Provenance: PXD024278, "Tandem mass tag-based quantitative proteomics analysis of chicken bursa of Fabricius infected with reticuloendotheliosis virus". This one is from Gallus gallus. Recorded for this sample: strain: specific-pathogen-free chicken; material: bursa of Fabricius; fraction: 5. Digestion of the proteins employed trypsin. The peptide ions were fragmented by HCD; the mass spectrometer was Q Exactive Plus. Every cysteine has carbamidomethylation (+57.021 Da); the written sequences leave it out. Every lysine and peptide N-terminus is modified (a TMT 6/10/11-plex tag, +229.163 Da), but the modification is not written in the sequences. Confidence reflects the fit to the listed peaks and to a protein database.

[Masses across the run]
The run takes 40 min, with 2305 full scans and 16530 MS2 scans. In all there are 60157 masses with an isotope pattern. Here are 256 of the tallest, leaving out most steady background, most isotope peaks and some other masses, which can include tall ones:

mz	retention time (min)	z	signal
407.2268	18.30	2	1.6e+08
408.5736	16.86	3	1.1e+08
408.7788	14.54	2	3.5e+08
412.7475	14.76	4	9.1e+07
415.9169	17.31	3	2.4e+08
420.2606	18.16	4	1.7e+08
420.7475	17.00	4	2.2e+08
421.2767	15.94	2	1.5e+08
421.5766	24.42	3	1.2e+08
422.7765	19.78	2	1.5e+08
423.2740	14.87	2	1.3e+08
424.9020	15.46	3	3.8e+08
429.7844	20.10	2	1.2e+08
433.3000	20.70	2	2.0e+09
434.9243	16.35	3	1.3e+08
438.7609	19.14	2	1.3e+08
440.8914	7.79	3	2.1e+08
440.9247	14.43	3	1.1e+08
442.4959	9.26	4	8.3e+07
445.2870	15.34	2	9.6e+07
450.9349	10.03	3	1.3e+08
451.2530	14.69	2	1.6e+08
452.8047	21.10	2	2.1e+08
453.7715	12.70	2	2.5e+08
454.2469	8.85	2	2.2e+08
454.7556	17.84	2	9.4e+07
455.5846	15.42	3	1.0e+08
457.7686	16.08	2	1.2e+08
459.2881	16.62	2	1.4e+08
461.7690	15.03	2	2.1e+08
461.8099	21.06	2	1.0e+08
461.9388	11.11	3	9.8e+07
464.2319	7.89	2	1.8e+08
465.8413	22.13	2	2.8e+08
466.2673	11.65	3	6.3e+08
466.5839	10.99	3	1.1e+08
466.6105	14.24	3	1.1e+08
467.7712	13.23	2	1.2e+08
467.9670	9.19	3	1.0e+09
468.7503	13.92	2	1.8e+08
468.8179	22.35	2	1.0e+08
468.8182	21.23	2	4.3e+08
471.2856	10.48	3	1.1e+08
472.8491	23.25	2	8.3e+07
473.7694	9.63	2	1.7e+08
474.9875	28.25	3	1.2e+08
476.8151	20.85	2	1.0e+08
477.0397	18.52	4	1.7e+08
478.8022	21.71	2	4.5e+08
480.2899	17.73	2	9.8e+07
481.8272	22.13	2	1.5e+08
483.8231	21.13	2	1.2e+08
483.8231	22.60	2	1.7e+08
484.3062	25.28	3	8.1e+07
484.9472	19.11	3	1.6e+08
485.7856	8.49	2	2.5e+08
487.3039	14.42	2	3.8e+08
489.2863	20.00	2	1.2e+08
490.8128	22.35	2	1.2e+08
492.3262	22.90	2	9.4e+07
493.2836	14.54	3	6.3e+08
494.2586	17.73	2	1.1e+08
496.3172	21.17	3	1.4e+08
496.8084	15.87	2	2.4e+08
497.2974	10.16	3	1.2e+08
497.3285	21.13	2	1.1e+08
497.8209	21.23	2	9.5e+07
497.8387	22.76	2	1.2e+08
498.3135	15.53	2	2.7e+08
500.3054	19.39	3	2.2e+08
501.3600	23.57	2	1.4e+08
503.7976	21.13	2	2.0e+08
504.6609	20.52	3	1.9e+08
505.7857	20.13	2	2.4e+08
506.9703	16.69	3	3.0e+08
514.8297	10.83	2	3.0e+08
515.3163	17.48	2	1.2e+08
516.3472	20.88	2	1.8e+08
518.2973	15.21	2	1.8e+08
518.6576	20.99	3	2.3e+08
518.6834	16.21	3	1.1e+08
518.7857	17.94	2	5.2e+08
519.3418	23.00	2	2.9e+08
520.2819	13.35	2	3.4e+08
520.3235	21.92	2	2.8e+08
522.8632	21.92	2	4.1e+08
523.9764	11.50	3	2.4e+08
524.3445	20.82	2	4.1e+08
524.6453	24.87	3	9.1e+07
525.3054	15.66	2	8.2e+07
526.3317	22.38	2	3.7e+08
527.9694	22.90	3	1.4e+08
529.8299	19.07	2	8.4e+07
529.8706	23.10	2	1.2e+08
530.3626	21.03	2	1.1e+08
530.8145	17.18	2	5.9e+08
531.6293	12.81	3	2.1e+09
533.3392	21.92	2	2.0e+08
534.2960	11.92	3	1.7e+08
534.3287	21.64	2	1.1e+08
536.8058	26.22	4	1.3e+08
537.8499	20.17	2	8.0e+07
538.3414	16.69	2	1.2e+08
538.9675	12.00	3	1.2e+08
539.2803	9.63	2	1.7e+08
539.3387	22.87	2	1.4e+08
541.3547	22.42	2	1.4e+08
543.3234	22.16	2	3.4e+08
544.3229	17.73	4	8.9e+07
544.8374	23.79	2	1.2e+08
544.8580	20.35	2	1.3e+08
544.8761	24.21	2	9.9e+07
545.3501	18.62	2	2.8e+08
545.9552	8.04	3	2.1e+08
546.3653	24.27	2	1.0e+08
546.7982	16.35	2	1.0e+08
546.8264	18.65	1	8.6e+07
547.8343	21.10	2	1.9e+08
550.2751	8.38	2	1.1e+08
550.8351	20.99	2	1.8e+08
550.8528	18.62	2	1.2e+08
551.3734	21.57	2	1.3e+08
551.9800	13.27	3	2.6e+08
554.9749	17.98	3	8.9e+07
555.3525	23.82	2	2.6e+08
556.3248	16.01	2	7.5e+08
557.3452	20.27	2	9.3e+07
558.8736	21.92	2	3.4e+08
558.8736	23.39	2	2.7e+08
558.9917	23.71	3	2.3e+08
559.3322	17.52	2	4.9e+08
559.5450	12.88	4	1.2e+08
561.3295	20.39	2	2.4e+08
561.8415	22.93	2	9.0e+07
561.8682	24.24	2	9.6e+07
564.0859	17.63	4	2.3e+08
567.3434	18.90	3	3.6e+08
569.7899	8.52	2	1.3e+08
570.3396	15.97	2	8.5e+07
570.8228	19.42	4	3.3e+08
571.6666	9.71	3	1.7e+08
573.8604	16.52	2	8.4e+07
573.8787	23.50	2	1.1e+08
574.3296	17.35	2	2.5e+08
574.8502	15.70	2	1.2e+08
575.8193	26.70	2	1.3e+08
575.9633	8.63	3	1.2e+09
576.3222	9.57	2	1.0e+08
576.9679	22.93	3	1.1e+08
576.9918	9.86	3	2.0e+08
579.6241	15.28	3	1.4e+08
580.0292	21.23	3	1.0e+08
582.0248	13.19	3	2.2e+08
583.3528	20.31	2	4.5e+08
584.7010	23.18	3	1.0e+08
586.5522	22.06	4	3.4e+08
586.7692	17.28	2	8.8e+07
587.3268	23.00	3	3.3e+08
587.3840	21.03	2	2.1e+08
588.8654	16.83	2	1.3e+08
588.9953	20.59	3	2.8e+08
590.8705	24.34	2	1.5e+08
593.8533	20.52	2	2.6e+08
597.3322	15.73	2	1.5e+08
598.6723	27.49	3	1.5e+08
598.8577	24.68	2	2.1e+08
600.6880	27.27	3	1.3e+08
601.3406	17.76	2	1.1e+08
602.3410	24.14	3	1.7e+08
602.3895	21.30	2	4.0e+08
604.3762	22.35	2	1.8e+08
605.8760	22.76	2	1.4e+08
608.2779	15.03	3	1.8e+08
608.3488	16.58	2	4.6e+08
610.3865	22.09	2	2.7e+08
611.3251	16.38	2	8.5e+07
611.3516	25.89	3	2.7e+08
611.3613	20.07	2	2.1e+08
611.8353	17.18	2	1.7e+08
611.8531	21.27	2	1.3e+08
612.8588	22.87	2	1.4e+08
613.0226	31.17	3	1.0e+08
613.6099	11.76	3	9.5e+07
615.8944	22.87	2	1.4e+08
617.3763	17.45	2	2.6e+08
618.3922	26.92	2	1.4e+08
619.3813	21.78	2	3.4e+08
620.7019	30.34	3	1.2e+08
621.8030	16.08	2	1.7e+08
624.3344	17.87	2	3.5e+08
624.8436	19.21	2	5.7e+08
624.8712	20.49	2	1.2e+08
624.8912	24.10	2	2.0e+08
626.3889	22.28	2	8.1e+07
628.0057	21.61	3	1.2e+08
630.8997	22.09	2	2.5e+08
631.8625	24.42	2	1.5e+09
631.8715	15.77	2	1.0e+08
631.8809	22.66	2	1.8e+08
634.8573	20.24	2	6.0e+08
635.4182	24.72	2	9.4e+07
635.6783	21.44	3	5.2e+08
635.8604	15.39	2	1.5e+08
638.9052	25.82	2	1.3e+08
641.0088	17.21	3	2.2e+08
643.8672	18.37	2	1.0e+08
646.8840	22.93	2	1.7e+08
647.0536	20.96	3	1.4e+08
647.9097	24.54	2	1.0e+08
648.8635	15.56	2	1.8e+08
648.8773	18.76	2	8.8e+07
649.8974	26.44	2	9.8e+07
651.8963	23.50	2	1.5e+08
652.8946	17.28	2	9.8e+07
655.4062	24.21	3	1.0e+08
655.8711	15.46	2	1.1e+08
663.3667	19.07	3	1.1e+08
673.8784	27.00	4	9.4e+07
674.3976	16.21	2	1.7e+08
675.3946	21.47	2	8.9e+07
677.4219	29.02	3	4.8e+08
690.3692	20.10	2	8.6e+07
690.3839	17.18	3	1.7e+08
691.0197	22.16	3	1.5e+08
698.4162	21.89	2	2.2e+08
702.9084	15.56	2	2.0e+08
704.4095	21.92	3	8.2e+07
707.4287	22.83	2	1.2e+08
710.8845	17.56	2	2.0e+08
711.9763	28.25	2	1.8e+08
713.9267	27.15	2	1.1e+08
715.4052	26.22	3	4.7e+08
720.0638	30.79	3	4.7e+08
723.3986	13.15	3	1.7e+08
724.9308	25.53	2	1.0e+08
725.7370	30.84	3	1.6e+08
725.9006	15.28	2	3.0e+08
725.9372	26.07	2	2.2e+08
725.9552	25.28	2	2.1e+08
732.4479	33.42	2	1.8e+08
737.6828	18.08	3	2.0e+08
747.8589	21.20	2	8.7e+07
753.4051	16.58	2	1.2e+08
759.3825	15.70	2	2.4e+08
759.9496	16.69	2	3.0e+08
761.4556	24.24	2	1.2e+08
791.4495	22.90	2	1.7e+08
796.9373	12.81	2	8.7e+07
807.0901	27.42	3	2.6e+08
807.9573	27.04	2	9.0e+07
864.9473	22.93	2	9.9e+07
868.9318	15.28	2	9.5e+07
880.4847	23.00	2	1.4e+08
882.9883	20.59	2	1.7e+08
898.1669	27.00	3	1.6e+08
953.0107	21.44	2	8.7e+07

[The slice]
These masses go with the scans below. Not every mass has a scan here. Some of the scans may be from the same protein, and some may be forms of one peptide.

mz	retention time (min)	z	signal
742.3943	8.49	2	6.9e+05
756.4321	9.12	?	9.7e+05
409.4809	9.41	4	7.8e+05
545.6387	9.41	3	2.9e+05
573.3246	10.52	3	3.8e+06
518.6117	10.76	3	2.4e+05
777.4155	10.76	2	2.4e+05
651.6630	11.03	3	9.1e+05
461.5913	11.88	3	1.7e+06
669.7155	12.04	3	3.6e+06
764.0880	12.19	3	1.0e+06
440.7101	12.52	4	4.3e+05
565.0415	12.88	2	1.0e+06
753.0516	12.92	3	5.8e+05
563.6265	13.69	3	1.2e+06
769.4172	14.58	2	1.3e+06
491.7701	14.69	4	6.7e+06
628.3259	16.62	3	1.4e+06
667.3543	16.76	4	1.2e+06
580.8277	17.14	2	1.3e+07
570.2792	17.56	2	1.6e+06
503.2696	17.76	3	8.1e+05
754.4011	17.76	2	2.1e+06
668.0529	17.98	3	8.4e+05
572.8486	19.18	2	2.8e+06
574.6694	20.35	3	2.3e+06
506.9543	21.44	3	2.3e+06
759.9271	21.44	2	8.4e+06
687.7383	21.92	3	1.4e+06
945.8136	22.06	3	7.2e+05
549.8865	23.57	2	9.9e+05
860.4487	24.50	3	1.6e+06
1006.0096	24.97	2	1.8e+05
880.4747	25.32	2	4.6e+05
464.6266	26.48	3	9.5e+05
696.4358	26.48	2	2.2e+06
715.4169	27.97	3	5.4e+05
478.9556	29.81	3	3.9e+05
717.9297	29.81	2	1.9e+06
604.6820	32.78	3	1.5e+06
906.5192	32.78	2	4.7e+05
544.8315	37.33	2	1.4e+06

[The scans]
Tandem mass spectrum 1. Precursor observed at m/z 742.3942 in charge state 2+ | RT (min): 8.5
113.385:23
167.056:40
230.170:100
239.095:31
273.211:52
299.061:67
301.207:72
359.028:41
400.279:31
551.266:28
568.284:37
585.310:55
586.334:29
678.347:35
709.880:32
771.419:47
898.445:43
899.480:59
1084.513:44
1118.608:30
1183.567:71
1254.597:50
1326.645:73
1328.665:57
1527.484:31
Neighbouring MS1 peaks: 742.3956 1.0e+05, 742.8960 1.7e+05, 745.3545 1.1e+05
Fragment ions:
585.310: y5
898.445: y8 +GQQ
1084.513: y10 +GE
1183.567: y11 +V
301.207: b1 +A
400.279: b2 +V
586.334: b4 +GE
771.419: b6 +GQ
899.480: b7 +Q
568.284: y5-NH3
273.211: a1
230.170: whole tag
Sequence: AVGEGQQPGQQR
Confidence in the match: 90%
From: Chromosome 6 open reading frame 132 (C6orf132, A0A8V1AGY0)

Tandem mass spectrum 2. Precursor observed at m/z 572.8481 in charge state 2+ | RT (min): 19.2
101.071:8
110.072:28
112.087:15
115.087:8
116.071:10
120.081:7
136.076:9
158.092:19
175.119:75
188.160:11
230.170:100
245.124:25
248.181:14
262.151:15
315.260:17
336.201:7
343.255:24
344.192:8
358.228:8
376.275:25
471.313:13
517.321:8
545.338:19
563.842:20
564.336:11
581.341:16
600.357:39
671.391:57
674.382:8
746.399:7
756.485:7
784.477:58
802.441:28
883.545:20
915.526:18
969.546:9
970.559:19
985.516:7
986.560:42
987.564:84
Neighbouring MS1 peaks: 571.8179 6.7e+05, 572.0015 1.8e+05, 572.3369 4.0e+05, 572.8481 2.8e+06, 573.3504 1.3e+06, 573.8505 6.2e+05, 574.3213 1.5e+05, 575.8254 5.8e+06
Fragment ions:
175.119: y1 +R
262.151: y2 +S
545.338: y5 +ALV
674.382: y6 +E
802.441: y7 +Q
343.255: b1 +L
471.313: b2 +Q
600.357: b3 +E
671.391: b4 +A
784.477: b5 +L
883.545: b6 +V
158.092: y1-NH3
245.124: y2-NH3
344.192: y3-NH3
315.260: a1
756.485: a5
563.842: precursor-H2O²⁺
564.336: precursor-NH3²⁺
101.071: immonium Q
112.087: immonium R-NH3
230.170: whole tag
Sequence: LQEALVSR
Confidence in the match: 99%
From: Golgin B1 (GOLGB1, A0A8V0XQ47)

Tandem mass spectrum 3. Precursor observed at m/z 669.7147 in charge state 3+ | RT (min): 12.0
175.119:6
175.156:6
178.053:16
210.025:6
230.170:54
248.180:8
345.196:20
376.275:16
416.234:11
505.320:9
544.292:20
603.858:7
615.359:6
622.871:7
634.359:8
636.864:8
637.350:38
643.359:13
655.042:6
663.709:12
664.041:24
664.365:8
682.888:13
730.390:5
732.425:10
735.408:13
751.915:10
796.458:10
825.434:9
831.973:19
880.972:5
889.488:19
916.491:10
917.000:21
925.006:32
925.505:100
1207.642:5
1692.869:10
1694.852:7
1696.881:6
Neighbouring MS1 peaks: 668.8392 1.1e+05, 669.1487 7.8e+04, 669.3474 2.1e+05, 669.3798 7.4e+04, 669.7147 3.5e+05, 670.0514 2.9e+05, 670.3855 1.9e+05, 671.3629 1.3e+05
Fragment ions:
376.275: y1 +K
505.320: y2 +E
634.359: y3 +E
735.408: y4 +T
603.858: y6²⁺ +NK
682.888: y8²⁺ +SA
732.425: y9²⁺ +V
796.458: y10²⁺ +Q
831.973: y11²⁺ +A
345.196: b1 +D
416.234: b2 +A
544.292: b3 +Q
643.359: b4 +V
730.390: b5 +S
636.864: b8²⁺ +ANK
751.915: b10²⁺ +TE
663.709: precursor-H2O³⁺
664.041: precursor-NH3³⁺
230.170: whole tag
Sequence: DAQVSANKTEEK
Confidence in the match: 99%
From: Brain acid soluble protein 1 homolog (BASP1, P23614)

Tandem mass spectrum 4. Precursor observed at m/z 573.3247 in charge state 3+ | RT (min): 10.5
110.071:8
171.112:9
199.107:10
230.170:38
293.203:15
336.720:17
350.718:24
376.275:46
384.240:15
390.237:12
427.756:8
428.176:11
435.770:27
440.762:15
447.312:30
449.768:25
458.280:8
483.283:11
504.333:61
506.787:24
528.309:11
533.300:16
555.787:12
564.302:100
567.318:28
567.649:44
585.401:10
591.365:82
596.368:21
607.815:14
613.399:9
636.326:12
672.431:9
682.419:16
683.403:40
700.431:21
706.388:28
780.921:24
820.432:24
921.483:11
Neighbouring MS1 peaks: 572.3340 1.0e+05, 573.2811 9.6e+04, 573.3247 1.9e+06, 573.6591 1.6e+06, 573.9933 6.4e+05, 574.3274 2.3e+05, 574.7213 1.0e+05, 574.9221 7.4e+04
Fragment ions:
376.275: y1 +K
447.312: y2 +A
504.333: y3 +G
591.365: y4 +S
706.388: y5 +D
820.432: y6 +N
921.483: y7 +T
613.399: b4
700.431: b5 +S
350.718: b5²⁺
449.768: b7²⁺ +PT
506.787: b8²⁺ +N
564.302: b9²⁺ +D
607.815: b10²⁺ +S
636.326: b11²⁺ +G
483.283: b3-NH3
596.368: b4-NH3
682.419: b5-H2O
683.403: b5-NH3
390.237: b6-H2O²⁺
440.762: b7-H2O²⁺
555.787: b9-NH3²⁺
585.401: a4
672.431: a5
567.318: precursor-H2O³⁺
567.649: precursor-NH3³⁺
171.112: internal-GL
199.107: internal-PT
428.176: internal-PTND
230.170: whole tag
Sequence: RGGLSPTNDSGAK
Confidence in the match: 99%
From: Glycylpeptide N-tetradecanoyltransferase (NMT1, A0A1L1RKT0)

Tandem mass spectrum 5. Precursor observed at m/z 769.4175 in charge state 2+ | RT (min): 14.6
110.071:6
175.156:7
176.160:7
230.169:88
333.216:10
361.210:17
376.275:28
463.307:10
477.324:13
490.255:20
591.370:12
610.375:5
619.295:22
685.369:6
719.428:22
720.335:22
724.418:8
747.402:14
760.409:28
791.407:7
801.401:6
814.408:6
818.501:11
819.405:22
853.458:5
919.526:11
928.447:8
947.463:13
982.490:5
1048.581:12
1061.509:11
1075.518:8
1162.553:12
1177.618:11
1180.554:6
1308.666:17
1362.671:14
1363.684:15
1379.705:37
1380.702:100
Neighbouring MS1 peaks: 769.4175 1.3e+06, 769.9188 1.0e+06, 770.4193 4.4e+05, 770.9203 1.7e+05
Fragment ions:
376.275: y1 +K
477.324: y2 +T
591.370: y3 +N
719.428: y4 +Q
818.501: y5 +V
919.526: y6 +T
1048.581: y7 +E
1177.618: y8 +E
361.210: b1 +M
490.255: b2 +E
619.295: b3 +E
720.335: b4 +T
819.405: b5 +V
947.463: b6 +Q
1061.509: b7 +N
1162.553: b8 +T
801.401: b5-H2O
333.216: a1
760.409: precursor-H2O²⁺
230.169: whole tag
Sequence: MEETVQNTK
Confidence in the match: 99%
From: Golgin B1 (GOLGB1, A0A8V0XQ47)

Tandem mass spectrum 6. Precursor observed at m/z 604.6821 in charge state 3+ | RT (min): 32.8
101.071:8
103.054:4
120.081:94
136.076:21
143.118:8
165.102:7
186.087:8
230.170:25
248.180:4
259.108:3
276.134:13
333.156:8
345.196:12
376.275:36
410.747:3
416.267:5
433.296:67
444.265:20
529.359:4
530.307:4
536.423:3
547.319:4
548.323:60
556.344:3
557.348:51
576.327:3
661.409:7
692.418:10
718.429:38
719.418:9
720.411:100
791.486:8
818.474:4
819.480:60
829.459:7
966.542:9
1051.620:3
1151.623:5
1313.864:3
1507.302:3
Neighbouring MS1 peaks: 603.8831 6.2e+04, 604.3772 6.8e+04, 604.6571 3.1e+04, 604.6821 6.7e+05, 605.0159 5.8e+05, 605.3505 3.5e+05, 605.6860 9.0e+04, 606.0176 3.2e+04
Fragment ions:
376.275: y1 +K
433.296: y2 +G
548.323: y3 +D
661.409: y4 +I
718.429: y5 +G
345.196: b1 +D
444.265: b2 +V
557.348: b3 +L
720.411: b4 +Y
819.480: b5 +V
966.542: b6 +F
1151.623: b8 +QG
530.307: y3-H2O
829.459: y6-NH3
416.267: a2
529.359: a3
692.418: a4
791.486: a5
186.087: internal-QG
276.134: internal-FQ
333.156: internal-FQG
101.071: immonium Q
120.081: immonium F
136.076: immonium Y
230.170: whole tag
Sequence: DVLYVFQGIDGK
Confidence in the match: 99%
From: Tubulin gamma complex component 3 (TUBGCP3, A0A8V0YDA9)

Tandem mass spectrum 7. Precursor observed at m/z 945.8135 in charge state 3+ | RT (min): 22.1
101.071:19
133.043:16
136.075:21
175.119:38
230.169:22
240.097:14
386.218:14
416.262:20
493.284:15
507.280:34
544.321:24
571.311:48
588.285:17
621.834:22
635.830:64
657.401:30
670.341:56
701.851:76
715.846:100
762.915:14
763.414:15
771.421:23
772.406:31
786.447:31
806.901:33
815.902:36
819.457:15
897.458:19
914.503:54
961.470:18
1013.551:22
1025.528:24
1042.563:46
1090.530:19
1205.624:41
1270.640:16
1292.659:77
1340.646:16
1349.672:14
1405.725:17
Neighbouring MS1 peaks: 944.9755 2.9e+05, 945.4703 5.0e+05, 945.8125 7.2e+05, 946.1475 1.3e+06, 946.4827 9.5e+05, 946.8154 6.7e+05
Fragment ions:
175.119: y1 +R
416.262: y3 +QL
544.321: y4 +Q
657.401: y5 +L
786.447: y6 +E
914.503: y7 +Q
1042.563: y8 +Q
1205.624: y9 +Y
1292.659: y10 +S
1405.725: y11 +I
771.421: b4
386.218: b4²⁺
1013.551: b6 +LE
507.280: b6²⁺
571.311: b7²⁺ +Q
1270.640: b8 +E
635.830: b8²⁺
715.846: b9²⁺ +C
815.902: b11²⁺ +IS
961.470: b13²⁺ +YQ
1025.528: y8-NH3
806.901: b11-H2O²⁺
101.071: immonium Q
133.043: immonium C(cam)
136.075: immonium Y
230.169: whole tag
Sequence: RQEQLEQECISYQQELQQLR
Confidence in the match: 99%
From: Golgin B1 (GOLGB1, A0A8V0XQ47)

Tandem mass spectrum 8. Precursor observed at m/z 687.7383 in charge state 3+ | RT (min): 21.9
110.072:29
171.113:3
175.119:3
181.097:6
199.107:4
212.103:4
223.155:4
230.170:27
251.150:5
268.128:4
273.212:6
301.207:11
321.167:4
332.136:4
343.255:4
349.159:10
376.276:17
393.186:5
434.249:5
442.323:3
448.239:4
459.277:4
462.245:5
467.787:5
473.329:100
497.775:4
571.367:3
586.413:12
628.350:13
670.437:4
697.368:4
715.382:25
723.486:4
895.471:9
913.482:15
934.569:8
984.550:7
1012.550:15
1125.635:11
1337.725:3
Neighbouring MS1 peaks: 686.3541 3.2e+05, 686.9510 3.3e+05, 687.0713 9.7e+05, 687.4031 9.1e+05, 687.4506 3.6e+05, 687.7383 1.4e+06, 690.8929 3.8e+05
Fragment ions:
376.276: y1 +K
473.329: y2 +P
586.413: y3 +L
934.569: y6 +PNH
467.787: y6²⁺
301.207: b1 +A
628.350: b4 +PTE
715.382: b5 +S
913.482: b7 +PT
1012.550: b8 +V
1125.635: b9 +L
459.277: y6-NH3²⁺
697.368: b5-H2O
895.471: b7-H2O
273.212: a1
984.550: a8
171.113: internal-PT-CO
181.097: internal-PT-H2O
199.107: internal-PT
212.103: internal-PN
223.155: internal-HL-CO
251.150: internal-HL
462.245: internal-LPNH
110.072: immonium H
230.170: whole tag
Sequence: APTESPTVLPNHLPK picked at isotope +2
Confidence in the match: 99%
From: Formin binding protein 4 (FNBP4, A0A8V0ZE93)

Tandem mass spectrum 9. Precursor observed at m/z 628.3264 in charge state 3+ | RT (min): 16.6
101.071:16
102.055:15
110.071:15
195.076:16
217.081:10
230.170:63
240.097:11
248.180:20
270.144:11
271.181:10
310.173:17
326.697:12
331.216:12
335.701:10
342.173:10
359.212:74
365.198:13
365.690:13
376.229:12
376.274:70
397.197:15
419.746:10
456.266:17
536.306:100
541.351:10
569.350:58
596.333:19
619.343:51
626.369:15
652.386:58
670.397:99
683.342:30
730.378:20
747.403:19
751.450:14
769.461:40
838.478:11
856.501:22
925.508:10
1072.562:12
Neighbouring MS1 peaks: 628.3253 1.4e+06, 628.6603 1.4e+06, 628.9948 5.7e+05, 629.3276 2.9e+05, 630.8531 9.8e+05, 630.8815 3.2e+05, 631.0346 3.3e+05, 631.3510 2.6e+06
Fragment ions:
376.274: y1 +K
536.306: y2 +C
683.342: y3 +M(+15.99)
342.173: y3²⁺
359.212: b1 +E
456.266: b2 +P
569.350: b3 +I
670.397: b4 +T
769.461: b5 +V
856.501: b6 +S
1072.562: b8 +SE
619.343: y3-CH4SO
310.173: y3-CH4SO²⁺
747.403: y4-CH4SO
652.386: b4-H2O
751.450: b5-H2O
838.478: b6-H2O
925.508: b7-H2O
331.216: a1
541.351: a3
217.081: internal-SE
101.071: immonium Q
102.055: immonium E
230.170: whole tag
Sequence: EPITVSSEQM(+15.99)CK
Confidence in the match: 99%
From: Carbonic anhydrase 2 (CA2, P07630)

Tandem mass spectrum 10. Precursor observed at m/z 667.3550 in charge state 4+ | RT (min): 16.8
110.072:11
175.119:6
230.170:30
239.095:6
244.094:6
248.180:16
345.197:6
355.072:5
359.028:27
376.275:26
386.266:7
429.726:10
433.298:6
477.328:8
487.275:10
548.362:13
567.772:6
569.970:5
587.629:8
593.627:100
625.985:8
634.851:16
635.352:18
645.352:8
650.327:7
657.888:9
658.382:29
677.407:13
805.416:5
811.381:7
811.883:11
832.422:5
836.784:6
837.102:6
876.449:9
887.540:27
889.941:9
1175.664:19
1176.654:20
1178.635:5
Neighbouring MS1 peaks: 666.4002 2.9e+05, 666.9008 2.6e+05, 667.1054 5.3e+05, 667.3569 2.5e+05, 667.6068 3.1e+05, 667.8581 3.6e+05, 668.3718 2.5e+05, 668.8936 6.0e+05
Fragment ions:
376.275: y1 +K
477.328: y2 +T
548.362: y3 +A
677.407: y4 +E
887.540: y6 +PI
386.266: b1 +R
567.772: b8²⁺
832.422: b11²⁺ +GKD
889.941: b12²⁺ +D
593.627: b12³⁺
625.985: b13³⁺ +P
230.170: whole tag
Sequence: RDGWSSSEGKDDPIEATK picked at isotope +1
Confidence in the match: 99%
From: Nuclear pore complex protein Nup133 (NUP133, A0A8V0Y4X5)

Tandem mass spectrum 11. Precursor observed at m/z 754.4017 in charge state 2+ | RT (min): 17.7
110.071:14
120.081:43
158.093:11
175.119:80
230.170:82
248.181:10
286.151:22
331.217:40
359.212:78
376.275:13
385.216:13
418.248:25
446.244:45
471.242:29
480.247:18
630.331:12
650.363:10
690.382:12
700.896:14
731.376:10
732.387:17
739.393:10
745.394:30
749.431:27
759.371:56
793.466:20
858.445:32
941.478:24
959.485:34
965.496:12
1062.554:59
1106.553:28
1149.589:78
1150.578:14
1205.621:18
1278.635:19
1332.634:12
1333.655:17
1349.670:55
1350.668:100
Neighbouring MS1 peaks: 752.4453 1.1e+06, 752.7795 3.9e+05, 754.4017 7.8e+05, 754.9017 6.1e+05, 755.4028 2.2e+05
Fragment ions:
175.119: y1 +R
650.363: y5
749.431: y6 +V
965.496: y8 +SE
1062.554: y9 +P
1149.589: y10 +S
359.212: b1 +E
446.244: b2 +S
630.331: b4 +PS
759.371: b5 +E
858.445: b6 +V
959.485: b7 +T
1106.553: b8 +F
1205.621: b9 +V
158.093: y1-NH3
286.151: y2-NH3
385.216: y3-NH3
941.478: b7-H2O
331.217: a1
418.248: a2
731.376: a5
745.394: precursor-H2O²⁺
120.081: immonium F
230.170: whole tag
Sequence: ESPSEVTFVQR
Confidence in the match: 99%
From: Phosphatidylinositol-4-phosphate 3-kinase catalytic subunit type 2 beta (PIK3C2B, A0A1D5PQ64)

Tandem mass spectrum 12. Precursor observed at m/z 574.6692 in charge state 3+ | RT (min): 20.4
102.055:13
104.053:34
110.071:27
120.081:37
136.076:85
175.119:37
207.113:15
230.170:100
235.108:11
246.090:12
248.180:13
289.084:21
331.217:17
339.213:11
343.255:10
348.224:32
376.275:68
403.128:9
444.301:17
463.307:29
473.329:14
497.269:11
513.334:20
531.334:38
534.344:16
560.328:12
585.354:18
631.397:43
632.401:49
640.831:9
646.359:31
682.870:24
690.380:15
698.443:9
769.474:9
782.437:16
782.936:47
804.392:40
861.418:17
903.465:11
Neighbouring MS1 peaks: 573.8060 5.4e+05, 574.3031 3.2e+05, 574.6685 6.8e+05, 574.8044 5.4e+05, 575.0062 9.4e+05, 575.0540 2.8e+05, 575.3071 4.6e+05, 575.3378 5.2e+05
Fragment ions:
376.275: y1 +K
348.224: y3²⁺ +YR
690.380: y9²⁺
343.255: b1 +L
585.354: b3 +NQ
698.443: b4 +L
769.474: b5 +A
560.328: y7-H2O²⁺
102.055: immonium E
136.076: immonium Y
230.170: whole tag
Sequence: LNQLAEEYRK
Confidence in the match: 99%
From: Golgin B1 (GOLGB1, A0A8V0XQ47)

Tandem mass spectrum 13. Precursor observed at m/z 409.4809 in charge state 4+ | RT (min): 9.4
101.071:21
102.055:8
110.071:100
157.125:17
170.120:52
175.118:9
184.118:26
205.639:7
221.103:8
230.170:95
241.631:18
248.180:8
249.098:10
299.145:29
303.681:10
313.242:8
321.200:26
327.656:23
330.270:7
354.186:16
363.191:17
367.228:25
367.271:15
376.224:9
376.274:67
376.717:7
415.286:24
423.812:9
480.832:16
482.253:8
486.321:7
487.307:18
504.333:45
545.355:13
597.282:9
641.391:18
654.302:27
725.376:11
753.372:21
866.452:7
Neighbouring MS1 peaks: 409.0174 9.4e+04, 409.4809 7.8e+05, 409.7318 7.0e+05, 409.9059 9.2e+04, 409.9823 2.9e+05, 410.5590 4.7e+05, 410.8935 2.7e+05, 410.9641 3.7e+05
Fragment ions:
376.274: y1 +K
504.333: y2 +Q
641.391: y3 +H
321.200: y3²⁺
367.228: b1 +H
184.118: b1²⁺
482.253: b2 +D
241.631: b2²⁺
597.282: b3 +D
299.145: b3²⁺
654.302: b4 +G
327.656: b4²⁺
753.372: b5 +V
866.452: b6 +L
486.321: y2-H2O
487.307: y2-NH3
376.717: y4-NH3²⁺
725.376: a5
101.071: immonium Q
110.071: immonium H
230.170: whole tag
Sequence: HDDGVLQHQK
Confidence in the match: 99%
From: Glutamyl-tRNA(Gln) amidotransferase subunit A, mitochondrial (QRSL1, A0A8V0YK32)

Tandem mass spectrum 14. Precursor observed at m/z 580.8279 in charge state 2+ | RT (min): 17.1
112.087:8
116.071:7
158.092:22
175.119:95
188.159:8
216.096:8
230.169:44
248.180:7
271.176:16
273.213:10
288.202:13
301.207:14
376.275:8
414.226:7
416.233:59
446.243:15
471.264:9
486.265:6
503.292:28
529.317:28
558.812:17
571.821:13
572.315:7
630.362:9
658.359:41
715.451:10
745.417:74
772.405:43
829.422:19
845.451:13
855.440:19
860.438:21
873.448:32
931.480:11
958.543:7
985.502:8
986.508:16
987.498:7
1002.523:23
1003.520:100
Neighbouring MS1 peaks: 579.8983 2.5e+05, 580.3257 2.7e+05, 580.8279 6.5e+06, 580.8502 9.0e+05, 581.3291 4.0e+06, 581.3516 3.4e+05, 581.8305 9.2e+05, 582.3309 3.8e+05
Fragment ions:
175.119: y1 +R
288.202: y2 +L
503.292: y4 +NT
745.417: y6 +LE
860.438: y7 +D
301.207: b1 +A
416.233: b2 +D
529.317: b3 +L
658.359: b4 +E
772.405: b5 +N
873.448: b6 +T
158.092: y1-NH3
271.176: y2-NH3
486.265: y4-NH3
855.440: b6-H2O
273.213: a1
630.362: a4
845.451: a6
571.821: precursor-H2O²⁺
572.315: precursor-NH3²⁺
216.096: internal-NT
112.087: immonium R-NH3
230.169: whole tag
Sequence: ADLENTLR
Confidence in the match: 99%
From: Store-operated calcium entry-associated regulatory factor (SARAF, A0A8V0XJT0)

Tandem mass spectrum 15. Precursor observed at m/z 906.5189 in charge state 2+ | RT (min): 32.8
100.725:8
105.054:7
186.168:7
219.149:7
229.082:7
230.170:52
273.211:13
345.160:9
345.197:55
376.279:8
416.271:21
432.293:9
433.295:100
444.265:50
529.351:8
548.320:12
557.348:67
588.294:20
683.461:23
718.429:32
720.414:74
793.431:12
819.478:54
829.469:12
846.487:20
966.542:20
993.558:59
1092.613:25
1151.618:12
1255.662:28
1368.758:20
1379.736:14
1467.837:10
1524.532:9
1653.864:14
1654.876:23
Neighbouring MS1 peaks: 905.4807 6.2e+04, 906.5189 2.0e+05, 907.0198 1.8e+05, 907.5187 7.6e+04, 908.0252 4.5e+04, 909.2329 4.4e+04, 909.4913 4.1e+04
The same neutral mass as scan 6, at another charge and at about the same time. The peaks in common include that scan's b4, b5, b6, b8, y1, y2, y3 and y5.
Fragment ions:
376.279: y1 +K
433.295: y2 +G
548.320: y3 +D
718.429: y5 +GI
846.487: y6 +Q
993.558: y7 +F
1092.613: y8 +V
1368.758: y10 +LY
1467.837: y11 +V
345.197: b1 +D
444.265: b2 +V
557.348: b3 +L
720.414: b4 +Y
819.478: b5 +V
966.542: b6 +F
1151.618: b8 +QG
1379.736: b10 +ID
829.469: y6-NH3
416.271: a2
529.351: a3
230.170: whole tag
Sequence: DVLYVFQGIDGK
Confidence in the match: 99%
From: Tubulin gamma complex component 3 (TUBGCP3, A0A8V0YDA9)

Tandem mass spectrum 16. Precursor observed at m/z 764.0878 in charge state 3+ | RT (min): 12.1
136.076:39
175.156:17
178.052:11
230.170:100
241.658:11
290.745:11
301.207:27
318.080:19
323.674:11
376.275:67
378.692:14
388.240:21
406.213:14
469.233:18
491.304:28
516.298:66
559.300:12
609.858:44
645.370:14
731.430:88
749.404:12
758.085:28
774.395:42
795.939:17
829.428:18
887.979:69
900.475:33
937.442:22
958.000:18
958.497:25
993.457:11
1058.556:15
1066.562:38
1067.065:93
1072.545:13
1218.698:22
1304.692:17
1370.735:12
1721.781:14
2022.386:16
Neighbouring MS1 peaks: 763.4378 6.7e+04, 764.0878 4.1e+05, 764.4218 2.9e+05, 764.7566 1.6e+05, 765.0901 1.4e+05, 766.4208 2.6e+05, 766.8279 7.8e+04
Fragment ions:
376.275: y1 +K
491.304: y2 +D
1218.698: y7
609.858: y7²⁺
645.370: y8²⁺ +A
731.430: y10²⁺ +AT
795.939: y11²⁺ +E
887.979: y13²⁺ +PS
301.207: b1 +A
388.240: b2 +S
516.298: b3 +Q
829.428: b6 +PSE
900.475: b7 +A
1072.545: b9 +TA
958.000: b15²⁺
758.085: precursor-H2O³⁺
230.170: whole tag
958.497: b15²⁺+i
Sequence: ASQPSEATAPSKADDK
Confidence in the match: 99%
From: Brain acid soluble protein 1 homolog (BASP1, P23614)

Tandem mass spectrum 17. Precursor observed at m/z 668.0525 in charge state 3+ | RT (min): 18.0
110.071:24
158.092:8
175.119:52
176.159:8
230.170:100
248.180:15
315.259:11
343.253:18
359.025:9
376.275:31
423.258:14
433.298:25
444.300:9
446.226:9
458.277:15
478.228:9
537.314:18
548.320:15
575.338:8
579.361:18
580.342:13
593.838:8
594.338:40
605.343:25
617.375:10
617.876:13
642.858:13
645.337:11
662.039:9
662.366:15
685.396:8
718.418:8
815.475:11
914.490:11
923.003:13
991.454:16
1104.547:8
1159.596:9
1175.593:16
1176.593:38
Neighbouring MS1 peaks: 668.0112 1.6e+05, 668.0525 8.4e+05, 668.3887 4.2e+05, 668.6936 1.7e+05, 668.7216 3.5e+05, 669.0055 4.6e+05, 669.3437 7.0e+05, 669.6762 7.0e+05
Fragment ions:
376.275: y1 +K
433.298: y2 +G
548.320: y3 +D
605.343: y4 +G
718.418: y5 +L
815.475: y6 +P
423.258: b3²⁺ +EKE
537.314: b5²⁺ +VE
594.338: b6²⁺ +N
642.858: b7²⁺ +P
662.039: precursor-H2O³⁺
662.366: precursor-NH3³⁺
230.170: whole tag
Sequence: EKEVENPLGDGK
Confidence in the match: 99%
From: E3 ubiquitin-protein ligase RBBP6 (RBBP6, A0A8V0YVP3)

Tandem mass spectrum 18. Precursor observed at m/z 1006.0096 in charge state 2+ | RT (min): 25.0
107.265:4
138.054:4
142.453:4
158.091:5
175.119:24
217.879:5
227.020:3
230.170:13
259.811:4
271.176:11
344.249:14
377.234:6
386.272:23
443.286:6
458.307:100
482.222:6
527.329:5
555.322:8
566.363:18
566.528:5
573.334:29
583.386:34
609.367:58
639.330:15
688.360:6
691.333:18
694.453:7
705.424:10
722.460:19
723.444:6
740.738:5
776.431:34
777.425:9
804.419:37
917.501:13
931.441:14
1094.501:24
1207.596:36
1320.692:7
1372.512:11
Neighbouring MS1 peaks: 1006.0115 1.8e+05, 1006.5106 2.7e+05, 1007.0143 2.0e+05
Fragment ions: none made
Sequence: no peptide assigned

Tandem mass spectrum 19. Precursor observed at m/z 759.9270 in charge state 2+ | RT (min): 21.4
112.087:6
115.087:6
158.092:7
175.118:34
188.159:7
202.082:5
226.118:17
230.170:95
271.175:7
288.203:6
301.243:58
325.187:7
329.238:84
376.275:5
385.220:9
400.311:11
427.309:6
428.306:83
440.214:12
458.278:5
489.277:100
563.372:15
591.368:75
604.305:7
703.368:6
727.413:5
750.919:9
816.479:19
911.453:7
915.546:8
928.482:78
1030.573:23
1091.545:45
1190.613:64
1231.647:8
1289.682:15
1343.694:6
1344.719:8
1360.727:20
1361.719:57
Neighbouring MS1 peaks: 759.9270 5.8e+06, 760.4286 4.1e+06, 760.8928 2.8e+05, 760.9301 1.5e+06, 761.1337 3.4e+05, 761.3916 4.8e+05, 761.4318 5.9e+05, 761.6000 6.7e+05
Fragment ions:
175.118: y1 +R
288.203: y2 +L
489.277: y4 +SN
604.305: y5 +D
703.368: y6 +V
928.482: y8 +PQ
1091.545: y9 +Y
1190.613: y10 +V
329.238: b1 +V
428.306: b2 +V
591.368: b3 +Y
816.479: b5 +PQ
915.546: b6 +V
1030.573: b7 +D
1231.647: b9 +SN
158.092: y1-NH3
271.175: y2-NH3
385.220: y3-NH3
911.453: y8-NH3
301.243: a1
400.311: a2
563.372: a3
750.919: precursor-H2O²⁺
202.082: internal-SN
226.118: internal-PQ
325.187: internal-PQV
440.214: internal-PQVD
112.087: immonium R-NH3
230.170: whole tag
Sequence: VVYPQVDSNLR
Confidence in the match: 99%
From: Nuclear pore complex protein Nup133 (NUP133, A0A8V0Y4X5)

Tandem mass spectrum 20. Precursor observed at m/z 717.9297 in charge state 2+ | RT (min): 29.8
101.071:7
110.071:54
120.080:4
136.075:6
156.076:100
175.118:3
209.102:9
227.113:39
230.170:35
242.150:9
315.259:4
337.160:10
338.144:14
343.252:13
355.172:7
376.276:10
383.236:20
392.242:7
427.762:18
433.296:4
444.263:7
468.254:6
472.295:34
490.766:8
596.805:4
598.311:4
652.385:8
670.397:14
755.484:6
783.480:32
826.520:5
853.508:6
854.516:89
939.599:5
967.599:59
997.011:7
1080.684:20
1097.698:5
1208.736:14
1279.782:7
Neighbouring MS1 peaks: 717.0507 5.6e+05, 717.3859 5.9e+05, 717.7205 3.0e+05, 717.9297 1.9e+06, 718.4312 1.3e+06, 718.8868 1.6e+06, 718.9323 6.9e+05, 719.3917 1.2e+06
Fragment ions:
156.076: y1 +H
227.113: y2 +A
355.172: y3 +Q
468.254: y4 +I
383.236: y7²⁺ +LAI
343.252: b1 +L
472.295: b2 +E
670.397: b4 +PT
783.480: b5 +L
854.516: b6 +A
967.599: b7 +I
1080.684: b8 +I
1208.736: b9 +Q
1279.782: b10 +A
209.102: y2-H2O
337.160: y3-H2O
338.144: y3-NH3
315.259: a1
755.484: a5
826.520: a6
939.599: a7
242.150: internal-IQ
101.071: immonium Q
110.071: immonium H
230.170: whole tag
Sequence: LEPTLAIIQAH
Confidence in the match: 99%
From: Monofunctional C1-tetrahydrofolate synthase, mitochondrial (MTHFD1L, A0A8V0XSP4)

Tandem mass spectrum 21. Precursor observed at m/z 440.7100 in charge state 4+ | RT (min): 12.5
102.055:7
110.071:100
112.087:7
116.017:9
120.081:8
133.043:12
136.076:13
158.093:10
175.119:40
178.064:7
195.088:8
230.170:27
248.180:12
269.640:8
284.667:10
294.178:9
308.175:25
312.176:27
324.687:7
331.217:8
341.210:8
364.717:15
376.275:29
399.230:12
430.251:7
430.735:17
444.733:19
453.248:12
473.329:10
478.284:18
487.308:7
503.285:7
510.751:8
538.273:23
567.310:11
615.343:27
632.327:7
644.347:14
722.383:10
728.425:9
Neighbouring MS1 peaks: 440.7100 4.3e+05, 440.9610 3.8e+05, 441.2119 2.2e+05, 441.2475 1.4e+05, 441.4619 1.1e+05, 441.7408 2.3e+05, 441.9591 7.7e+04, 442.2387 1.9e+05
Fragment ions:
175.119: y1 +R
312.176: y2 +H
538.273: y4 +PE
269.640: y4²⁺
331.217: b1 +T
478.284: b2 +F
615.343: b3 +H
308.175: b3²⁺
728.425: b4 +L
364.717: b4²⁺
444.733: b5²⁺ +C
158.093: y1-NH3
102.055: immonium E
110.071: immonium H
112.087: immonium R-NH3
120.081: immonium F
133.043: immonium C(cam)
230.170: whole tag
Sequence: TFHLCCSSPEHR
Confidence in the match: 99%
From: TIAM Rac1 associated GEF 1 (TIAM1, A0A8V0Y5Z4)

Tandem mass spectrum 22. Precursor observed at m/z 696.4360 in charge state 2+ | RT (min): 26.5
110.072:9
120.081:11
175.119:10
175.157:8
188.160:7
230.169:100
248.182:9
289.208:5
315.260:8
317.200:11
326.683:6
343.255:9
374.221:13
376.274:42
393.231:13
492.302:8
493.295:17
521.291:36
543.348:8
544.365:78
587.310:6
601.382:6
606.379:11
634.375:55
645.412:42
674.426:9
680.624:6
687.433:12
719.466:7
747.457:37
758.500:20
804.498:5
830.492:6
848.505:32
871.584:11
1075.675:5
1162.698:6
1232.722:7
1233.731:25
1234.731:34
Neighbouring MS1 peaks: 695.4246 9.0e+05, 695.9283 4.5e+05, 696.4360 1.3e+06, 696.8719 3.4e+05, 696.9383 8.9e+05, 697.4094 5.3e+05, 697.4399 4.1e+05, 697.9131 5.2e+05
Fragment ions:
376.274: y1 +K
544.365: y3 +PA
645.412: y4 +T
758.500: y5 +I
871.584: y6 +L
1075.675: y8 +GF
317.200: b1 +S
374.221: b2 +G
521.291: b3 +F
634.375: b4 +L
747.457: b5 +I
848.505: b6 +T
830.492: b6-H2O
289.208: a1
493.295: a3
606.379: a4
719.466: a5
687.433: precursor-H2O²⁺
120.081: immonium F
230.169: whole tag
Sequence: SGFLITPAK
Confidence in the match: 99%
From: E3 ubiquitin-protein ligase RBBP6 (RBBP6, A0A8V0YVP3)

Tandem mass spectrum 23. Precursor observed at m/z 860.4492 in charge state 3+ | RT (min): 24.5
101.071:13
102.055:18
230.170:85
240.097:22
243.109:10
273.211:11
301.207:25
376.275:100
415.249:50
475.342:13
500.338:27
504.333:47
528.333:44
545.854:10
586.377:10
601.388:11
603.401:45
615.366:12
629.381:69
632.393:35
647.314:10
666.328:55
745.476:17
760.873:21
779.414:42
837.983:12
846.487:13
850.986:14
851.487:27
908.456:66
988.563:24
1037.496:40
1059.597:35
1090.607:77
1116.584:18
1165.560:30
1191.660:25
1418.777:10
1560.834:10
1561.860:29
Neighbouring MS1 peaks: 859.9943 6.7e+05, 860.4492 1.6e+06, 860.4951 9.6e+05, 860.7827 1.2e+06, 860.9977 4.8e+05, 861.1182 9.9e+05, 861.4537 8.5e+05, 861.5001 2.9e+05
Fragment ions:
376.275: y1 +K
504.333: y2 +Q
632.393: y3 +Q
745.476: y4 +L
988.563: y6 +EN
1059.597: y7 +A
666.328: b4
779.414: b5 +L
908.456: b6 +E
1037.496: b7 +E
1165.560: b8 +Q
615.366: y3-NH3
243.109: internal-QN
101.071: immonium Q
102.055: immonium E
230.170: whole tag
Sequence: YSADLEEQQNLAENLQQK
Confidence in the match: 99%
From: Golgin B1 (GOLGB1, A0A8V0XQ47)

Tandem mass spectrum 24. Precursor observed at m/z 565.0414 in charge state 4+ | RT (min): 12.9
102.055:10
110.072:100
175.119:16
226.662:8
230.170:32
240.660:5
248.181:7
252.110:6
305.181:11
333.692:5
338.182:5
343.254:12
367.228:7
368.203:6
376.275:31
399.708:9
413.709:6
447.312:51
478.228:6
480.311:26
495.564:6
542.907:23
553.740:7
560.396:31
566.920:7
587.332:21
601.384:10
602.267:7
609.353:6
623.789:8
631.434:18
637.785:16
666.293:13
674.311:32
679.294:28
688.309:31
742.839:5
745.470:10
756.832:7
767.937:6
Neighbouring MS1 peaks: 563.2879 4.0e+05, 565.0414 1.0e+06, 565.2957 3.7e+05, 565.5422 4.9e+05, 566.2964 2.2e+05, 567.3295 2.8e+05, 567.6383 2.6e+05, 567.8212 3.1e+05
Fragment ions:
376.275: y1 +K
447.312: y2 +A
560.396: y3 +L
631.434: y4 +A
745.470: y5 +N
343.254: b1 +I
480.311: b2 +H
240.660: b2²⁺
609.353: b3 +E
305.181: b3²⁺
333.692: b4²⁺ +G
413.709: b5²⁺ +C
478.228: b6²⁺ +E
553.740: b7²⁺ +E(+21.98)
602.267: b8²⁺ +P
637.785: b9²⁺ +A
688.309: b10²⁺ +T
756.832: b11²⁺ +H
542.907: b12³⁺ +N
252.110: internal-HN
102.055: immonium E
110.072: immonium H
230.170: whole tag
Sequence: IHEGCEEPATHNALAK plus a sodium ion in place of a proton (+21.982 Da), site not determined
Confidence in the match: 90%
From: Clathrin heavy chain (CLTC, A0A8V1ABS2)

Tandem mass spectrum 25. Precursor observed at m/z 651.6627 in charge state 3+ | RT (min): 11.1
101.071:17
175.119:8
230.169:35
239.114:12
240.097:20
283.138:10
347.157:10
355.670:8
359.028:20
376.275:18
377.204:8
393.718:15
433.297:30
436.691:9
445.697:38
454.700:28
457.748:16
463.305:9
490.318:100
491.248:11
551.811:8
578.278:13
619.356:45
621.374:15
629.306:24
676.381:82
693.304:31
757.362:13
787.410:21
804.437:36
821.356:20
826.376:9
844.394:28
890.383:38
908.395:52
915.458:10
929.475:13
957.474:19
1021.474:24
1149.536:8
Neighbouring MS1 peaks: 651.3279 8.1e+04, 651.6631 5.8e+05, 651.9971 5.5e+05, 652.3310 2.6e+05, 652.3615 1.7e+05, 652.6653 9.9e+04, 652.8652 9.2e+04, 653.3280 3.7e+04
Fragment ions:
376.275: y1 +K
433.297: y2 +G
490.318: y3 +G
619.356: y4 +E
676.381: y5 +G
804.437: y6 +Q
377.204: b1 +M(+15.99)
491.248: b3 +GG
578.278: b4 +S
693.304: b5 +D
821.356: b6 +Q
908.395: b7 +S
1021.474: b8 +L
1149.536: b9 +Q
787.410: y6-NH3
393.718: y6-H2O²⁺
457.748: y7-H2O²⁺
629.306: b5-CH4SO
757.362: b6-CH4SO
844.394: b7-CH4SO
890.383: b7-H2O
957.474: b8-CH4SO
101.071: immonium Q
230.169: whole tag
Sequence: M(+15.99)GGSDQSLQQGEGGK
Confidence in the match: 99%
From: Signal recognition particle 19 kDa protein (SRP19, A0A8V0XT91)

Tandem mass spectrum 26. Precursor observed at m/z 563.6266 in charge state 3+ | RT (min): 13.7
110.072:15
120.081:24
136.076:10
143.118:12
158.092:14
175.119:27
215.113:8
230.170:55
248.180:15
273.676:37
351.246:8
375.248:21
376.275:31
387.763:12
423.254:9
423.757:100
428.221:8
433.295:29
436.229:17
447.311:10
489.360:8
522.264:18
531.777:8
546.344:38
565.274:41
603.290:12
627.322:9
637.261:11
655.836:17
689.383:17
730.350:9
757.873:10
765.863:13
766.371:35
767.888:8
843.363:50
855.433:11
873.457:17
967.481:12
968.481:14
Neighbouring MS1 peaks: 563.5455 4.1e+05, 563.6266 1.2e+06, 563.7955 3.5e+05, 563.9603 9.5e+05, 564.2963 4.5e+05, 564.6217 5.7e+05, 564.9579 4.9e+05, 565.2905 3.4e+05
Fragment ions:
175.119: y1 +R
436.229: y4 +GFG
565.274: y5 +E
843.363: y7 +YD
423.757: b4²⁺
627.322: b7²⁺ +YDE
655.836: b8²⁺ +G
757.873: b10²⁺ +FG
158.092: y1-NH3
215.113: y2-NH3
120.081: immonium F
136.076: immonium Y
230.170: whole tag
Sequence: SKGN(+0.98)YDEGFGR
Confidence in the match: 98%
From: LIM domain containing 2 (LIMD2, A0A8V0ZL80)

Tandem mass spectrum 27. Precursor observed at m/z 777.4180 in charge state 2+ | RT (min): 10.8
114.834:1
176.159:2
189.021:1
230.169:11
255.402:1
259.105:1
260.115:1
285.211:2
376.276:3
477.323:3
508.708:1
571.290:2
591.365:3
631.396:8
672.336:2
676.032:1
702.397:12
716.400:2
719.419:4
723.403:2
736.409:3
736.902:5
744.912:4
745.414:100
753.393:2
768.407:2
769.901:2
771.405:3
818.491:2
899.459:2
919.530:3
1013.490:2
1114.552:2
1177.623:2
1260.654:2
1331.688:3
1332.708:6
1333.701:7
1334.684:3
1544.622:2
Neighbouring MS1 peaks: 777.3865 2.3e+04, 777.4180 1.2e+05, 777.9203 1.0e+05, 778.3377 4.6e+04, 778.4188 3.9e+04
Relative to scan 5, this peptide measures about 16.00 Da heavier. Recurring here: scan 5's y1, y2, y3, y4, y5 and y8.
Fragment ions:
376.276: y1 +K
477.323: y2 +T
591.365: y3 +N
719.419: y4 +Q
818.491: y5 +V
1177.623: y8 +EET
702.397: y4-NH3
571.290: b3-CH4SO
672.336: b4-CH4SO
771.405: b5-CH4SO
899.459: b6-CH4SO
1114.552: b8-CH4SO
745.414: precursor-CH4SO²⁺
768.407: precursor-H2O²⁺
230.169: whole tag
Sequence: M(+15.99)EETVQNTK
Confidence in the match: 99%
From: Golgin B1 (GOLGB1, A0A8V0XQ47)

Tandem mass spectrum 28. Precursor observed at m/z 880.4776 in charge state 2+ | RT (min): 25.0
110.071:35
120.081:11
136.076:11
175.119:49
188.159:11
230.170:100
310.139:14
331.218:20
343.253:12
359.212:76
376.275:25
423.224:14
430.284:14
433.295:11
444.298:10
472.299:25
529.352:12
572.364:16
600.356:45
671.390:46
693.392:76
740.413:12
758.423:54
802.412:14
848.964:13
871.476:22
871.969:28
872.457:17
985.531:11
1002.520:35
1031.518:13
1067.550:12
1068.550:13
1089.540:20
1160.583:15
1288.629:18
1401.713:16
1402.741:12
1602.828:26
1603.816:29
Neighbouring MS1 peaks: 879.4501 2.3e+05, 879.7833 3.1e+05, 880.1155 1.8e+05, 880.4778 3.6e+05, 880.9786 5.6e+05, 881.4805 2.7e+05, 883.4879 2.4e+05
Fragment ions:
175.119: y1 +R
693.392: y5
1002.520: y8 +PPD
1089.540: y9 +S
1160.583: y10 +A
1288.629: y11 +Q
1401.713: y12 +L
359.212: b1 +E
472.299: b2 +L
600.356: b3 +Q
671.390: b4 +A
758.423: b5 +S
1067.550: b8 +PPD
740.413: b5-H2O
331.218: a1
444.298: a2
572.364: a3
871.476: precursor-H2O²⁺
871.969: precursor-NH3²⁺
310.139: internal-PPD
423.224: internal-PPDL
136.076: immonium Y
230.170: whole tag
1068.550: b8+i
Sequence: ELQASPPDLYIER
Confidence in the match: 99%
From: CDK2-associated and cullin domain-containing protein 1 (CACUL1, Q5ZMM9)

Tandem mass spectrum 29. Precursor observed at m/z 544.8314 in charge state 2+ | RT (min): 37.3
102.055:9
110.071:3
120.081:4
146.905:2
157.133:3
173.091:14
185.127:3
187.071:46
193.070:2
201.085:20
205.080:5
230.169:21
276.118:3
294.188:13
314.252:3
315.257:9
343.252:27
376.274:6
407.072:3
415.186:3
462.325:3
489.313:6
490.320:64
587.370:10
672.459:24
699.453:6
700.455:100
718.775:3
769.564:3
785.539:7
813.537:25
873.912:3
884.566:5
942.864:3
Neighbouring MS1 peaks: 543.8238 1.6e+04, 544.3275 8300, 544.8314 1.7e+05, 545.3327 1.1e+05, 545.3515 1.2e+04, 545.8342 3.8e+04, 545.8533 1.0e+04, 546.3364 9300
Fragment ions:
205.080: y2 +EG
276.118: y3 +A
343.252: b1 +I
490.320: b2 +F
587.370: b3 +P
700.455: b4 +L
813.537: b5 +L
884.566: b6 +A
187.071: y2-H2O
315.257: a1
462.325: a2
672.459: a4
785.539: a5
157.133: internal-LA-CO
173.091: internal-AE-CO
185.127: internal-LA
201.085: internal-AE
102.055: immonium E
120.081: immonium F
230.169: whole tag
Sequence: IFPLLAEG
Confidence in the match: 99%
From: CD72 molecule like 1 (CD72L1, A0A8V0Y4L4)

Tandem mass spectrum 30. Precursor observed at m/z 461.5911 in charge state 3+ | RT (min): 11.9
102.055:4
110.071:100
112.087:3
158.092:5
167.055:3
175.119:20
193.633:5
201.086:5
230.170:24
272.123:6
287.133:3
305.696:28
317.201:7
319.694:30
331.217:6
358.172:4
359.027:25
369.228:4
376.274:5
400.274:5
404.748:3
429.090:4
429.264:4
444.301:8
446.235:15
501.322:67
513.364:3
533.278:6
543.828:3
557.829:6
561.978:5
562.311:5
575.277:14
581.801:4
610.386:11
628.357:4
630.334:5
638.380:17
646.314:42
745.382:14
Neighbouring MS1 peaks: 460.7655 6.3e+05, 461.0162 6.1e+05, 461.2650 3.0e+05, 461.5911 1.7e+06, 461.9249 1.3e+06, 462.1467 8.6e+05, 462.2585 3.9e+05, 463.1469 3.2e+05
Fragment ions:
175.119: y1 +R
446.235: y4 +AAE
575.277: y5 +E
646.314: y6 +A
745.382: y7 +V
331.217: b1 +T
444.301: b2 +L
501.322: b3 +G
638.380: b4 +H
319.694: b4²⁺
369.228: b5²⁺ +V
404.748: b6²⁺ +A
158.092: y1-NH3
287.133: y2-NH3
358.172: y3-NH3
610.386: a4
201.086: internal-AE
272.123: internal-AEA
102.055: immonium E
110.071: immonium H
112.087: immonium R-NH3
230.170: whole tag
Sequence: TLGHVAEAAER
Confidence in the match: 99%
From: Arylacetamide deacetylase (AADAC, A0A8V0X9N3)

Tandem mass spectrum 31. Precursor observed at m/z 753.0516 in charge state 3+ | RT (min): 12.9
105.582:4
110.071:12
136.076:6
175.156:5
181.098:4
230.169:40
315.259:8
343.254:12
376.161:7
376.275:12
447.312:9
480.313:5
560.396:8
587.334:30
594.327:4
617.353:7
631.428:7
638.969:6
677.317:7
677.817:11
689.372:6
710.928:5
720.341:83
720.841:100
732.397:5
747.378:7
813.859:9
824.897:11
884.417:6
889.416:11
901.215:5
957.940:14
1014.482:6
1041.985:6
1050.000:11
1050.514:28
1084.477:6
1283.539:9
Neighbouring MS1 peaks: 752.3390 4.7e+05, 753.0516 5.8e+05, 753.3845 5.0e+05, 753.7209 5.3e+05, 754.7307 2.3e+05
Fragment ions: none made
Sequence: unidentified

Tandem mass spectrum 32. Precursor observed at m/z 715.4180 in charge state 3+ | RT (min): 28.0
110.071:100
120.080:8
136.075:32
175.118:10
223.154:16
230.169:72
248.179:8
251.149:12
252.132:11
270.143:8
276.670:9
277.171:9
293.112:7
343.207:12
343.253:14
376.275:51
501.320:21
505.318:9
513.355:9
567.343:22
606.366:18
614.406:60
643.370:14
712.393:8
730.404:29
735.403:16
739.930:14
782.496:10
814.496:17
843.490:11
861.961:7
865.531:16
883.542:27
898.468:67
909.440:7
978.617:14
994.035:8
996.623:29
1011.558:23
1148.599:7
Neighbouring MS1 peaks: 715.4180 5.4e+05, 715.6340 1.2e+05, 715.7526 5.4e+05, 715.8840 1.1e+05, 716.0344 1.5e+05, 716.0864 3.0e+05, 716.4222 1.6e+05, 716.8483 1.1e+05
Fragment ions:
376.275: y1 +K
505.318: y2 +E
606.366: y3 +T
735.403: y4 +E
898.468: y5 +Y
1011.558: y6 +I
1148.599: y7 +H
343.253: b1 +I
501.320: b3 +SA
614.406: b4 +I
782.496: b6 +PA
883.542: b7 +T
996.623: b8 +I
567.343: b9²⁺ +H
865.531: b7-H2O
978.617: b8-H2O
223.154: internal-IH-CO
251.149: internal-IH
252.132: internal-PAT-H2O
270.143: internal-PAT
293.112: internal-YE
110.071: immonium H
136.075: immonium Y
230.169: whole tag
Sequence: ISAIPATIHIYETEK
Confidence in the match: 99%
From: Glycylpeptide N-tetradecanoyltransferase (NMT1, A0A1L1RKT0)

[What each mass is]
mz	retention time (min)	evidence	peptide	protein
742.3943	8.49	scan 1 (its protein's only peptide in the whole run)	AVGEGQQPGQQR	C6orf132 (rests on one peptide)
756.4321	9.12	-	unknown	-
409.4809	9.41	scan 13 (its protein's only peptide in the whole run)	HDDGVLQHQK	QRSL1 (rests on one peptide)
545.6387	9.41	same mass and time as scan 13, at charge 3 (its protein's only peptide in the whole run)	HDDGVLQHQK	QRSL1 (rests on one peptide)
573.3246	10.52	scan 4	RGGLSPTNDSGAK	NMT1
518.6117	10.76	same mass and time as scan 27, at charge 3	M(+15.99)EETVQNTK	GOLGB1
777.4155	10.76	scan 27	M(+15.99)EETVQNTK	GOLGB1
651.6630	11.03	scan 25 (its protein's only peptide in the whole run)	M(+15.99)GGSDQSLQQGEGGK	SRP19 (rests on one peptide)
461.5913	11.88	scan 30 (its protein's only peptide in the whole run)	TLGHVAEAAER	AADAC (rests on one peptide)
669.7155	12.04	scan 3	DAQVSANKTEEK	BASP1
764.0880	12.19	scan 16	ASQPSEATAPSKADDK	BASP1
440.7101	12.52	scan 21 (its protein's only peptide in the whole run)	TFHLCCSSPEHR	TIAM1 (rests on one peptide)
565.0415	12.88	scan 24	IHEGCEEPATHNALAK and a sodium ion in place of a proton (+21.982 Da), position not fixed by the fragments	CLTC
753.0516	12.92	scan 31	unknown	-
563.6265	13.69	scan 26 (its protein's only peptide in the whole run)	SKGN(+0.98)YDEGFGR	LIMD2 (rests on one peptide)
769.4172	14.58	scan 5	MEETVQNTK	GOLGB1
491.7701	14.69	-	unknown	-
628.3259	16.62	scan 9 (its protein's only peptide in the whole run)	EPITVSSEQM(+15.99)CK	CA2 (rests on one peptide)
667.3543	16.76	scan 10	RDGWSSSEGKDDPIEATK picked at isotope +1	NUP133
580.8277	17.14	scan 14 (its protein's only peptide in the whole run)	ADLENTLR	SARAF (rests on one peptide)
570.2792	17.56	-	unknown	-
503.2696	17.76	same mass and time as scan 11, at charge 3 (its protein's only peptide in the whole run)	ESPSEVTFVQR	PIK3C2B (rests on one peptide)
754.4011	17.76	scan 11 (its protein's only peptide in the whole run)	ESPSEVTFVQR	PIK3C2B (rests on one peptide)
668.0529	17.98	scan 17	EKEVENPLGDGK	RBBP6
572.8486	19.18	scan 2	LQEALVSR	GOLGB1
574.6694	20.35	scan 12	LNQLAEEYRK	GOLGB1
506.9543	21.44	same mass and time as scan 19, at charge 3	VVYPQVDSNLR	NUP133
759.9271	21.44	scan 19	VVYPQVDSNLR	NUP133
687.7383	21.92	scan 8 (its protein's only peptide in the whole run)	APTESPTVLPNHLPK picked at isotope +2	FNBP4 (rests on one peptide)
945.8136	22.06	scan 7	RQEQLEQECISYQQELQQLR	GOLGB1
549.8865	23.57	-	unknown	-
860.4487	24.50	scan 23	YSADLEEQQNLAENLQQK	GOLGB1
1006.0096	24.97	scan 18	unknown	-
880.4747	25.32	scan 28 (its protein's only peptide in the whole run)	ELQASPPDLYIER	CACUL1 (rests on one peptide)
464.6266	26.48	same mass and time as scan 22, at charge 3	SGFLITPAK	RBBP6
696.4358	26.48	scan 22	SGFLITPAK	RBBP6
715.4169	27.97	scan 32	ISAIPATIHIYETEK	NMT1
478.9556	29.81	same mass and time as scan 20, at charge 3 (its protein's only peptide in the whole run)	LEPTLAIIQAH	MTHFD1L (rests on one peptide)
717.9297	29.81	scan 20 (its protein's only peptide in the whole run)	LEPTLAIIQAH	MTHFD1L (rests on one peptide)
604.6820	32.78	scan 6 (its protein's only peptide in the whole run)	DVLYVFQGIDGK	TUBGCP3 (rests on one peptide)
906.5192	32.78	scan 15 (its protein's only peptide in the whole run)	DVLYVFQGIDGK	TUBGCP3 (rests on one peptide)
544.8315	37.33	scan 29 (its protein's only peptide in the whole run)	IFPLLAEG	CD72L1 (rests on one peptide)

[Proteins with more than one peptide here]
- Scans 2, 5, 7, 12, 23 and 27: 5 peptides of Golgin B1 (GOLGB1, A0A8V0XQ47). These scans cover residues 670-679, 1112-1119, 1797-1805, 2663-2680 and 2849-2868 of its 3176 residues.
- Scans 3 and 16: 2 peptides of Brain acid soluble protein 1 homolog (BASP1, P23614). These scans cover residues 64-75 and 143-158 of its 244 residues.
- Scans 4 and 32: 2 peptides of Glycylpeptide N-tetradecanoyltransferase (NMT1, A0A1L1RKT0). These scans cover residues 42-54 and 225-239 of its 495 residues.
- Scans 10 and 19: 2 peptides of Nuclear pore complex protein Nup133 (NUP133, A0A8V0Y4X5). These scans cover residues 813-823 and 1105-1122 of its 1181 residues.
- Scans 17 and 22: 2 peptides of E3 ubiquitin-protein ligase RBBP6 (RBBP6, A0A8V0YVP3). These scans cover residues 916-927 and 1195-1203 of its 1967 residues.